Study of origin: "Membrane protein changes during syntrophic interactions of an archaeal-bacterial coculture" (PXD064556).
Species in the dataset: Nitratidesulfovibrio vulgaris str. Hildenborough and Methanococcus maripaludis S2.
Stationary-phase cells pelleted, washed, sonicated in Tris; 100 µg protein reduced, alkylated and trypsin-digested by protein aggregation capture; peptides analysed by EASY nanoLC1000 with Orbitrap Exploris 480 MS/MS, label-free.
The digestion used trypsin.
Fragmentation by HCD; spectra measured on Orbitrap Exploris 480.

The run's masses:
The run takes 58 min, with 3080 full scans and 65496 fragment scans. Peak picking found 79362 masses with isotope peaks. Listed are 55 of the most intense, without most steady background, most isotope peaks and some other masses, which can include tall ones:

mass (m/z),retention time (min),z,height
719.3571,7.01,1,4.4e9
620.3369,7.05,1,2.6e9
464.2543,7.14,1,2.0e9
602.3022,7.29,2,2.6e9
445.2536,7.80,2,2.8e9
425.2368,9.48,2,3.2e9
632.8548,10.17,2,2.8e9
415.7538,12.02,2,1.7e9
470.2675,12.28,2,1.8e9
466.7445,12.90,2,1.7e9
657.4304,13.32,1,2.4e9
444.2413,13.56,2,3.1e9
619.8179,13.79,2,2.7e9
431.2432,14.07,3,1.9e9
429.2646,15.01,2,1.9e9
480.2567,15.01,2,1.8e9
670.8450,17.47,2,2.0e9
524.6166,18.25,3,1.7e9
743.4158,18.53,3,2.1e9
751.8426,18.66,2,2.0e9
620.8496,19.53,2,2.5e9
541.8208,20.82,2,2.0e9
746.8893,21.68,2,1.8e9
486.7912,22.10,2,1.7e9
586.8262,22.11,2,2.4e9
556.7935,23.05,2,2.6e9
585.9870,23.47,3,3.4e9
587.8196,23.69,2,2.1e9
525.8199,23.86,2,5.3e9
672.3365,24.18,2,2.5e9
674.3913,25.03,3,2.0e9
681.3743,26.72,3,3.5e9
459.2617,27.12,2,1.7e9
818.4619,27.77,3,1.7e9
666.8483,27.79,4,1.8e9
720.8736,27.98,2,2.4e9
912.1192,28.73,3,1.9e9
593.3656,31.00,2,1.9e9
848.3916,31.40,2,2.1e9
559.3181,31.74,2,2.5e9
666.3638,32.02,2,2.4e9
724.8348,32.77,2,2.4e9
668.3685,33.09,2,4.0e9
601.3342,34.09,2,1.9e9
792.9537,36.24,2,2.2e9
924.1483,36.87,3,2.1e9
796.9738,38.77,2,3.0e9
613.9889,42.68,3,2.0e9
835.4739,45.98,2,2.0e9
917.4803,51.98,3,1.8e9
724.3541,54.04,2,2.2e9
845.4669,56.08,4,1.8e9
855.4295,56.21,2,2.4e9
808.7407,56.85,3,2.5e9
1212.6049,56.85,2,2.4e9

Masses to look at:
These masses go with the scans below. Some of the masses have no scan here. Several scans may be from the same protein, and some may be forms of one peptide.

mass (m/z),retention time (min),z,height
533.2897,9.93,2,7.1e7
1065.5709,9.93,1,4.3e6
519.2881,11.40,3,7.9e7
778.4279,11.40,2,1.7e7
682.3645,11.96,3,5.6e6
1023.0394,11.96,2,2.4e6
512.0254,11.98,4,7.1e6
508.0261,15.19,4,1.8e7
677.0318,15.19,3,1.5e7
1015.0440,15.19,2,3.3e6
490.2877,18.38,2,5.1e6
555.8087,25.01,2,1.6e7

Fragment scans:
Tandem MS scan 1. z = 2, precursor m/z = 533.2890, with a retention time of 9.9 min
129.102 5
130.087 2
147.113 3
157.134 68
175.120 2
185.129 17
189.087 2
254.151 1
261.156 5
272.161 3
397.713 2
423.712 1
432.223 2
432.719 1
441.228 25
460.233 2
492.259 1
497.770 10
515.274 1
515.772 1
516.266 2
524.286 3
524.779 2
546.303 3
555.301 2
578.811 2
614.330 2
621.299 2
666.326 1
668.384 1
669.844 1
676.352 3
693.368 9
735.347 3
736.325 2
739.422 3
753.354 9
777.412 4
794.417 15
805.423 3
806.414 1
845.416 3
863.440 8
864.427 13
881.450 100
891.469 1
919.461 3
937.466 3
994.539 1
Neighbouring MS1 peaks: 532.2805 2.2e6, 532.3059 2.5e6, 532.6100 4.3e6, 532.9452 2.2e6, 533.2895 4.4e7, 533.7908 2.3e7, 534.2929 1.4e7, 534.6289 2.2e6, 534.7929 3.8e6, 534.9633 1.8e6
Call: AISTFRENK
Probability: 0.99
Peak annotations:
129.102	y1-H2O
130.087	y1-NH3
147.113	y1
157.134	a2
185.129	b2
189.087	internal ST
254.151	b3-H2O
261.156	y2
272.161	b3
397.713	y6^2+
432.223	y7-H2O^2+
432.719	y7-NH3^2+
441.228	y7^2+
460.233	b8^2+
492.259	internal STFR
497.770	y8^2+
524.286	precursor-H2O^2+
524.779	precursor-NH3^2+
546.303	y4
693.368	y5
794.417	y6
805.423	b7
863.440	y7-H2O
864.427	y7-NH3
881.450	y7
891.469	a8
919.461	b8
994.539	y8

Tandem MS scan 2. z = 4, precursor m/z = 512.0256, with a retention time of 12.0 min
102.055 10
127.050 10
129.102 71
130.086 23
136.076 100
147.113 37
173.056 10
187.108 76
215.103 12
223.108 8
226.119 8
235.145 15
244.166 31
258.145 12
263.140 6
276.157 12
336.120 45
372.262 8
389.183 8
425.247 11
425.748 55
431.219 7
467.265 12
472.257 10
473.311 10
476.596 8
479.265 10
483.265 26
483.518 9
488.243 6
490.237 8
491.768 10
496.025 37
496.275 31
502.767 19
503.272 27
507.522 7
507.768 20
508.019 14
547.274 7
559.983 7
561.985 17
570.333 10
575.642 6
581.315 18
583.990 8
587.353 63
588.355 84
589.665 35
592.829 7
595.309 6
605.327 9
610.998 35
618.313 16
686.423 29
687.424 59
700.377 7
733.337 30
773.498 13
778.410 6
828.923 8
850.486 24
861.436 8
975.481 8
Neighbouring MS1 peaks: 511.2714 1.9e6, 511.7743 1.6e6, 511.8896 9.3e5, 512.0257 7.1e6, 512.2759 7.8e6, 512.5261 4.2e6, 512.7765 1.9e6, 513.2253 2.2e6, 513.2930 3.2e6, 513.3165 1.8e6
Call: DVM[+15.9949]KRPITLNKDDNIEK
Probability: 0.99
Peak annotations:
102.055	imm E
129.102	y1-H2O
130.086	y1-NH3
147.113	y1
187.108	a2
215.103	b2
258.145	y2-H2O
276.157	y2
431.219	y7^2+
476.596	b12^3+
479.265	b8^2+
483.265	y16^4+
483.518	y16^4+ isotope
488.243	y8^2+
490.237	b4
496.025	precursor-CH4SO^4+
496.275	precursor-CH4SO^4+ isotope
507.522	precursor-H2O^4+
507.768	precursor-NH3^4+
508.019	precursor-NH3^4+ isotope
561.985	y14^3+
592.829	b10^2+
595.309	y10^2+
610.998	y15^3+
618.313	y5
700.377	y12^2+
733.337	y6
828.923	b14^2+
861.436	y7
975.481	y8

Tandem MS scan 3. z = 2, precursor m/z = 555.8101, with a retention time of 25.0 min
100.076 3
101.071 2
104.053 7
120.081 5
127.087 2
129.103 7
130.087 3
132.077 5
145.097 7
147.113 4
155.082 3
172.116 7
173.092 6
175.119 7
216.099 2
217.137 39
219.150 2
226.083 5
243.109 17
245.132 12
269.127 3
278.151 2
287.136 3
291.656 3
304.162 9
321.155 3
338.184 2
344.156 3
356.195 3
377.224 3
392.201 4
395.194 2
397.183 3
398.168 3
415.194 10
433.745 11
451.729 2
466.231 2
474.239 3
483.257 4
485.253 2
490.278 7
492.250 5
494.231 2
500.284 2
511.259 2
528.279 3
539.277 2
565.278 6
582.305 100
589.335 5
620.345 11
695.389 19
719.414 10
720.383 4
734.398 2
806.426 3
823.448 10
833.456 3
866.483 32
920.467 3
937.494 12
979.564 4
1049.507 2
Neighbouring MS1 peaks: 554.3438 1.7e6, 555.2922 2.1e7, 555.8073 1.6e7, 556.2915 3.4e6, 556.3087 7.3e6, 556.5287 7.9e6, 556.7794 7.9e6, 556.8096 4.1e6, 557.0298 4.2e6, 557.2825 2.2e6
Call: MIFVKDVMK
Probability: 0.99
Peak annotations:
104.053	imm M
120.081	imm F
129.103	y1-H2O
130.087	y1-NH3
147.113	y1
217.137	a2
245.132	b2
278.151	y2
377.224	y3
392.201	b3
433.745	y7^2+
474.239	y4-H2O
492.250	y4
620.345	y5
719.414	y6
734.398	b6
833.456	b7
866.483	y7
979.564	y8

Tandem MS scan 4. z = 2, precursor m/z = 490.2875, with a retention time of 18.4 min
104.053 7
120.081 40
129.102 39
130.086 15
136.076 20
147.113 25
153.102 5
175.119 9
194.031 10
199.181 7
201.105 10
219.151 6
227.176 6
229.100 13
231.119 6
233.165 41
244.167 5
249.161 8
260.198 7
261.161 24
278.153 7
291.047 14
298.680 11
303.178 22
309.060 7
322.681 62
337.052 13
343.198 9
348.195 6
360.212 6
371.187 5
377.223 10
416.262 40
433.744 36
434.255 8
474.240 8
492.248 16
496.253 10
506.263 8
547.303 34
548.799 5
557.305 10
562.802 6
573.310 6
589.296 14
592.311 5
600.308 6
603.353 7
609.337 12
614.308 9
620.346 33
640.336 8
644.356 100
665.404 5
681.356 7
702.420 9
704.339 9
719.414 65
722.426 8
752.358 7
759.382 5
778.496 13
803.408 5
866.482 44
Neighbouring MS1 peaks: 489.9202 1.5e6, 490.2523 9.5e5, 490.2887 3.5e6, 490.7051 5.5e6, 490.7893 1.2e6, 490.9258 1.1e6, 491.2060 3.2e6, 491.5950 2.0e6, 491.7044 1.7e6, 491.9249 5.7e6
Against scan 3, the neutral mass is about 131.05 Da lighter. Shared peaks include that scan's y1, y2, y3, y4, y5, y6, y7 and y7^2+. Shifted by that mass: that scan's b3 to 261.161 (b2 here), b6 to 603.353 (b5 here), b7 to 702.420 (b6 here).
Call: IFVKDVMK
Probability: 0.99
Peak annotations:
104.053	imm M
120.081	imm F
129.102	y1-H2O
130.086	y1-NH3
147.113	y1
233.165	a2
261.161	b2
278.153	y2
343.198	b6-NH3^2+
360.212	y6^2+
377.223	y3
433.744	y7^2+
474.240	y4-H2O
492.248	y4
603.353	b5
620.346	y5
702.420	b6
719.414	y6
866.482	y7

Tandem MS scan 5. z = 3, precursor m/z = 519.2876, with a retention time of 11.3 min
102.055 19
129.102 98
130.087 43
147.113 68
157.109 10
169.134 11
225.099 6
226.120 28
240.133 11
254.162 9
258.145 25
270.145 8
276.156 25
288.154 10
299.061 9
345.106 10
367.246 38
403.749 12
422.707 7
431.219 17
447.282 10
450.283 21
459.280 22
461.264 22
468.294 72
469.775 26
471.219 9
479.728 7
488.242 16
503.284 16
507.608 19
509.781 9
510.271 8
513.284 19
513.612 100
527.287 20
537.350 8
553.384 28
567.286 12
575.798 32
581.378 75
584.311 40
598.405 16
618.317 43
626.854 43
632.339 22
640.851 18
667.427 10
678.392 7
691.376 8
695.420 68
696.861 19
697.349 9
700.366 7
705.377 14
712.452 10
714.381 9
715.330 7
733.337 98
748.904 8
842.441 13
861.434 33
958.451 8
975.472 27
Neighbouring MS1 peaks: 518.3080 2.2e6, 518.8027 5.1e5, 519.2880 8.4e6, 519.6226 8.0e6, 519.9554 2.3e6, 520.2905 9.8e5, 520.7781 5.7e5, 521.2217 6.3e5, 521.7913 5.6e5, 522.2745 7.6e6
Against scan 2, this peptide measures about 489.23 Da lighter. Recurring here: scan 2's y1, y2, y5, y6, y7, y7^2+, y8 and y8^2+. Moved by the same mass, divided by the ion's charge: scan 2's b14^2+ to 584.311 (b10^2+ here).
Call: RPITLNKDDNIEK
Probability: 0.99
Peak annotations:
102.055	imm E
129.102	y1-H2O
130.087	y1-NH3
147.113	y1
254.162	b2
258.145	y2-H2O
276.156	y2
345.106	internal DDN
367.246	b3
403.749	b7-NH3^2+
422.707	y7-NH3^2+
431.219	y7^2+
450.283	b4-H2O
461.264	b8-NH3^2+
468.294	b4
469.775	b8^2+
479.728	y8-NH3^2+
488.242	y8^2+
503.284	y4
513.284	precursor-H2O^3+
513.612	precursor-NH3^3+
527.287	b9^2+
553.384	a5
575.798	b10-NH3^2+
581.378	b5
584.311	b10^2+
618.317	y5
632.339	b11-NH3^2+
640.851	b11^2+
667.427	a6
678.392	b6-NH3
691.376	y12-H2O^2+
695.420	b6
696.861	b12-NH3^2+
705.377	b12^2+
715.330	y6-H2O
733.337	y6
861.434	y7
958.451	y8-NH3
975.472	y8

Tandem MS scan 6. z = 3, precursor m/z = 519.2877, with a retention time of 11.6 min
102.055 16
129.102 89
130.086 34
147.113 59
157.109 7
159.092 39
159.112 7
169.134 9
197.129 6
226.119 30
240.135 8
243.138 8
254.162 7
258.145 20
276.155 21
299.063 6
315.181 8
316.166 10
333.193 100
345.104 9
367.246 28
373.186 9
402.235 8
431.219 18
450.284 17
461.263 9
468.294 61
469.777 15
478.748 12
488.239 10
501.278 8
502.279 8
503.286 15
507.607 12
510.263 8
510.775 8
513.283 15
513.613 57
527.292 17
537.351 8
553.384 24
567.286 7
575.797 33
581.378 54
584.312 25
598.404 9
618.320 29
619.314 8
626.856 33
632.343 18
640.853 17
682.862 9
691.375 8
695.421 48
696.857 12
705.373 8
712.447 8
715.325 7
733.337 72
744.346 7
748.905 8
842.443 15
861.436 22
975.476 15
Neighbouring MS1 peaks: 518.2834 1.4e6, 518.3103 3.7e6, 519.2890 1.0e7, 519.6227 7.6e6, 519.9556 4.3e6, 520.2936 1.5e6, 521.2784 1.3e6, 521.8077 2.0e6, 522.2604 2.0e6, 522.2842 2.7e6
The same precursor as scan 5 and at about the same time. Shared peaks include that scan's y1, y2, y4, y6, y7, y7^2+, y8 and y8^2+.
Call: RPITLNKDDNIEK
Probability: 0.99
Peak annotations:
102.055	imm E
129.102	y1-H2O
130.086	y1-NH3
147.113	y1
243.138	y4-H2O^2+
254.162	b2
258.145	y2-H2O
276.155	y2
345.104	internal DDN
367.246	b3
431.219	y7^2+
450.284	b4-H2O
461.263	b8-NH3^2+
468.294	b4
469.777	b8^2+
488.239	y8^2+
503.286	y4
513.283	precursor-H2O^3+
513.613	precursor-NH3^3+
527.292	b9^2+
553.384	a5
575.797	b10-NH3^2+
581.378	b5
584.312	b10^2+
632.343	b11-NH3^2+
640.853	b11^2+
691.375	y12-H2O^2+
695.421	b6
696.857	b12-NH3^2+
705.373	b12^2+
715.325	y6-H2O
733.337	y6
861.436	y7
975.476	y8

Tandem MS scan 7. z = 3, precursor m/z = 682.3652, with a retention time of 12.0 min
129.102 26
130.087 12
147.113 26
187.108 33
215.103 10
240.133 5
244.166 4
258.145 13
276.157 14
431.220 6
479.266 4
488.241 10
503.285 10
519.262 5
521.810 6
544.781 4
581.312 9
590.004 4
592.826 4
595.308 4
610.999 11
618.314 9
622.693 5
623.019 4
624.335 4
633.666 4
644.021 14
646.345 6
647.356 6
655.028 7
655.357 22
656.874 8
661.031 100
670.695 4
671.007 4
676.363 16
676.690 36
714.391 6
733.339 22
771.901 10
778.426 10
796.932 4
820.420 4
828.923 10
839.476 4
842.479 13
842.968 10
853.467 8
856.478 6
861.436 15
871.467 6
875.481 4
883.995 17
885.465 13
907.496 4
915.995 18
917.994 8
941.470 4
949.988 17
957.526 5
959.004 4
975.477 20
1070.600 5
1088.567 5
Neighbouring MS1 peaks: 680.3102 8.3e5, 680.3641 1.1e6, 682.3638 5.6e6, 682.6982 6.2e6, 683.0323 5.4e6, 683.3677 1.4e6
Same neutral mass as scan 2, at another charge and at about the same time. Recurring here: scan 2's y5, y6, y7, y7^2+, y8, y8^2+, y10^2+ and y15^3+.
Call: DVM[+15.9949]KRPITLNKDDNIEK
Probability: 0.99
Peak annotations:
129.102	y1-H2O
130.087	y1-NH3
147.113	y1
187.108	a2
215.103	b2
258.145	y2-H2O
276.157	y2
431.220	y7^2+
479.266	b8^2+
488.241	y8^2+
503.285	y4
544.781	y9^2+
592.826	b10^2+
595.308	y10^2+
610.999	y15^3+
618.314	y5
644.021	y16^3+
646.345	b5
656.874	b11^2+
661.031	precursor-CH4SO^3+
676.363	precursor-H2O^3+
676.690	precursor-NH3^3+
714.391	b12^2+
733.339	y6
771.901	b13^2+
778.426	y13^2+
820.420	b14-NH3^2+
828.923	b14^2+
842.479	y14^2+
856.478	b7
861.436	y7
883.995	y15-CH4SO^2+
885.465	b15^2+
915.995	y15^2+
941.470	b16-NH3^2+
949.988	b16^2+
957.526	b8
975.477	y8
1070.600	b9
1088.567	y9

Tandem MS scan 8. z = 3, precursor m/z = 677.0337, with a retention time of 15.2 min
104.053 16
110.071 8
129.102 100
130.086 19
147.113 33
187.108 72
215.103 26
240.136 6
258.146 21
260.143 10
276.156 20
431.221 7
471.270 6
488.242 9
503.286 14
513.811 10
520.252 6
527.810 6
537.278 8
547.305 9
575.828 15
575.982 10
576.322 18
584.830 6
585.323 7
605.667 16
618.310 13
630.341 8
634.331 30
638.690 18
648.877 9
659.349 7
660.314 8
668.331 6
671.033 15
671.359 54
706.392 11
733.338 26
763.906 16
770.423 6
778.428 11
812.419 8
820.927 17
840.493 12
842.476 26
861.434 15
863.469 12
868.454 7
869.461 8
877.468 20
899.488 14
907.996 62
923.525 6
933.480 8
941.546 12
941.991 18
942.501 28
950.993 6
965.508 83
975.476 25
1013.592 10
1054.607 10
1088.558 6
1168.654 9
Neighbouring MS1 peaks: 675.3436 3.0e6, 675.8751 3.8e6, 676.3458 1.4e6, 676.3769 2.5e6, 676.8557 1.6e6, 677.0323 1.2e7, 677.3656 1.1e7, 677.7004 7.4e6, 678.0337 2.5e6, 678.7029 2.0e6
Against scan 2, the neutral mass is about 15.99 Da lighter. The peaks in common include that scan's y1, y2, y5, y6, y7, y7^2+, y8 and y8^2+. Shifted by that mass, divided by the ion's charge: that scan's b8^2+ to 471.270, b10^2+ to 584.830, b14^2+ to 820.927, y15^3+ to 605.667.
Call: DVMKRPITLNKDDNIEK
Probability: 0.99
Peak annotations:
104.053	imm M
129.102	y1-H2O
130.086	y1-NH3
147.113	y1
187.108	a2
215.103	b2
258.146	y2-H2O
260.143	internal MK
276.156	y2
431.221	y7^2+
471.270	b8^2+
488.242	y8^2+
503.286	y4
527.810	b9^2+
575.828	b10-H2O^2+
576.322	b10-NH3^2+
584.830	b10^2+
605.667	y15^3+
618.310	y5
630.341	b5
638.690	y16^3+
648.877	b11^2+
671.033	precursor-H2O^3+
671.359	precursor-NH3^3+
706.392	b12^2+
733.338	y6
763.906	b13^2+
778.428	y13^2+
812.419	b14-NH3^2+
820.927	b14^2+
842.476	y14^2+
861.434	y7
877.468	b15^2+
899.488	y15-NH3^2+
907.996	y15^2+
933.480	b16-NH3^2+
941.991	b16^2+
975.476	y8
1054.607	b9
1088.558	y9
1168.654	b10

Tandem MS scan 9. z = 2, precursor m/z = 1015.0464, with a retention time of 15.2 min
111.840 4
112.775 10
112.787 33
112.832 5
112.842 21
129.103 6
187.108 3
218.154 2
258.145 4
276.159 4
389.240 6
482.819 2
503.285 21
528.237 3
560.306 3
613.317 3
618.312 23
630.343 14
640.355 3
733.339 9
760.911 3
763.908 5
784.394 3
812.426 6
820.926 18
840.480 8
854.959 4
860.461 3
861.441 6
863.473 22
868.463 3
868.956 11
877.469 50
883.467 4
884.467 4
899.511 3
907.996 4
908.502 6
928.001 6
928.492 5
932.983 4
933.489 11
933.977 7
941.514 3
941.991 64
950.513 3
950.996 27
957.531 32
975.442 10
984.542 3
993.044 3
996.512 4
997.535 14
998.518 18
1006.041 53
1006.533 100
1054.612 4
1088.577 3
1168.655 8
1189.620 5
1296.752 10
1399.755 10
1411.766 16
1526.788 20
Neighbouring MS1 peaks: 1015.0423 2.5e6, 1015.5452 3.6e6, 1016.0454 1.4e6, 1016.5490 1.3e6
Same neutral mass as scan 8, in a different charge state and at about the same time. Recurring here: scan 8's b15^2+, b16^2+, y2, y4, y5, y6, y7 and y15^2+.
Call: DVMKRPITLNKDDNIEK
Probability: 0.99
Peak annotations:
129.103	y1-H2O
187.108	a2
258.145	y2-H2O
276.159	y2
389.240	y3
503.285	y4
613.317	b5-NH3
618.312	y5
630.343	b5
733.339	y6
763.908	b13^2+
820.926	b14^2+
840.480	b7
861.441	y7
868.463	b15-H2O^2+
868.956	b15-NH3^2+
877.469	b15^2+
907.996	y15^2+
908.502	y15^2+ isotope
932.983	b16-H2O^2+
941.991	b16^2+
957.531	y16^2+
1006.041	precursor-H2O^2+
1006.533	precursor-NH3^2+
1054.612	b9
1168.655	b10
1189.620	y10
1296.752	b11
1399.755	y12
1411.766	b12

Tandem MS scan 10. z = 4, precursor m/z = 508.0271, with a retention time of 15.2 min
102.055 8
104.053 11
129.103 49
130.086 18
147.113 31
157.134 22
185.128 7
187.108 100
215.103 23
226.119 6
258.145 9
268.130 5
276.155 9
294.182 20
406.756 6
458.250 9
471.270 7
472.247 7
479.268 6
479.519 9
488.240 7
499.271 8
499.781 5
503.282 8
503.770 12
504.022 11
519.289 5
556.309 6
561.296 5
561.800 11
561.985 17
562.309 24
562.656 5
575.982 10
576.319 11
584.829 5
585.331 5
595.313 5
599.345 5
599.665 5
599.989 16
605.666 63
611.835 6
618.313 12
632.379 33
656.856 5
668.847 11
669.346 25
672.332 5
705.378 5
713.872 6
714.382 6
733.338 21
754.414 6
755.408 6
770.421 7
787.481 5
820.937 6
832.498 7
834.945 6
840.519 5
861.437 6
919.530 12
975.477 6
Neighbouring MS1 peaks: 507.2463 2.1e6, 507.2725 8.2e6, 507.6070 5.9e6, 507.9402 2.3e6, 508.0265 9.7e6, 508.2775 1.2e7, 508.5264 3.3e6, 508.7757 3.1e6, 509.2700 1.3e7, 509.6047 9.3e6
The same neutral mass as scan 8, at another charge and at about the same time. Recurring here: scan 8's y2, y4, y5, y6, y7, y8, y8^2+ and y15^3+.
Call: DVMKRPITLNKDDNIEK
Probability: 0.99
Peak annotations:
102.055	imm E
104.053	imm M
129.103	y1-H2O
130.086	y1-NH3
147.113	y1
187.108	a2
215.103	b2
258.145	y2-H2O
276.155	y2
471.270	b8^2+
479.268	y16^4+
479.519	y16^4+ isotope
488.240	y8^2+
503.282	y4
503.770	precursor-NH3^4+
504.022	precursor-NH3^4+ isotope
519.289	y13^3+
561.985	y14^3+
576.319	b10-NH3^2+
584.829	b10^2+
585.331	b10^2+ isotope
595.313	y10^2+
605.666	y15^3+
618.313	y5
733.338	y6
820.937	b14^2+
861.437	y7
975.477	y8

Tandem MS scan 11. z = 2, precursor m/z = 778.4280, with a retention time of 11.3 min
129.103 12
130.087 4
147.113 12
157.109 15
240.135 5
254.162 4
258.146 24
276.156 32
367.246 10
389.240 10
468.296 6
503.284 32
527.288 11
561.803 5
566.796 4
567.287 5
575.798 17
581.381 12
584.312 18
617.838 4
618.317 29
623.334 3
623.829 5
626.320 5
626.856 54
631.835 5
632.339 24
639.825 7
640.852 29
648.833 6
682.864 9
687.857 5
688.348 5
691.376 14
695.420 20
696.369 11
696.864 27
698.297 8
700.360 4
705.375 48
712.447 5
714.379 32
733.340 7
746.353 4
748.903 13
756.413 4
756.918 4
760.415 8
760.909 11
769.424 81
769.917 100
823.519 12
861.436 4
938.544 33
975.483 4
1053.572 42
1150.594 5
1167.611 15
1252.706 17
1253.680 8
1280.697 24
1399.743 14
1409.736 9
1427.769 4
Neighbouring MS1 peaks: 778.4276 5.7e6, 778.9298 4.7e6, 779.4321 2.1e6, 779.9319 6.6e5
Same neutral mass as scan 6, in a different charge state and at about the same time. Shared peaks include scan 6's b11^2+, b12^2+, y1, y2, y4, y6, y7 and y8.
Call: RPITLNKDDNIEK
Probability: 0.99
Peak annotations:
129.103	y1-H2O
130.087	y1-NH3
147.113	y1
254.162	b2
258.146	y2-H2O
276.156	y2
367.246	b3
389.240	y3
468.296	b4
503.284	y4
527.288	b9^2+
575.798	b10-NH3^2+
581.381	b5
584.312	b10^2+
618.317	y5
632.339	b11-NH3^2+
640.852	b11^2+
691.376	y12-H2O^2+
695.420	b6
696.369	b12-H2O^2+
696.864	b12-NH3^2+
705.375	b12^2+
733.340	y6
769.424	precursor-H2O^2+
769.917	precursor-NH3^2+
823.519	b7
861.436	y7
938.544	b8
975.483	y8
1053.572	b9
1150.594	b10-NH3
1167.611	b10
1252.706	a11
1280.697	b11
1399.743	y12
1409.736	b12

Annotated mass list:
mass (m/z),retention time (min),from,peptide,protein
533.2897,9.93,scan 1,AISTFRENK,CBS domain-containing protein (Q6M0J2)
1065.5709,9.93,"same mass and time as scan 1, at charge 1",AISTFRENK,CBS domain-containing protein (Q6M0J2)
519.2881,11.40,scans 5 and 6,RPITLNKDDNIEK,CBS domain-containing protein (Q6M0J2)
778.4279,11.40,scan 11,RPITLNKDDNIEK,CBS domain-containing protein (Q6M0J2)
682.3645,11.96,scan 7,DVM[+15.9949]KRPITLNKDDNIEK,CBS domain-containing protein (Q6M0J2)
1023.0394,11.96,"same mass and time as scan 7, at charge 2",DVM[+15.9949]KRPITLNKDDNIEK,CBS domain-containing protein (Q6M0J2)
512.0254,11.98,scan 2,DVM[+15.9949]KRPITLNKDDNIEK,CBS domain-containing protein (Q6M0J2)
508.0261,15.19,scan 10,DVMKRPITLNKDDNIEK,CBS domain-containing protein (Q6M0J2)
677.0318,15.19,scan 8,DVMKRPITLNKDDNIEK,CBS domain-containing protein (Q6M0J2)
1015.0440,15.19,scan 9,DVMKRPITLNKDDNIEK,CBS domain-containing protein (Q6M0J2)
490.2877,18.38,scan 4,IFVKDVMK,CBS domain-containing protein (Q6M0J2)
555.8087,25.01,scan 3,MIFVKDVMK,CBS domain-containing protein (Q6M0J2)

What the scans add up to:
- Scans 1, 2, 3, 4, 5, 6, 7, 8, 9, 10 and 11: 5 peptides of CBS domain-containing protein (MMP0278, Q6M0J2). These scans cover residues 1-31 of its 153 residues.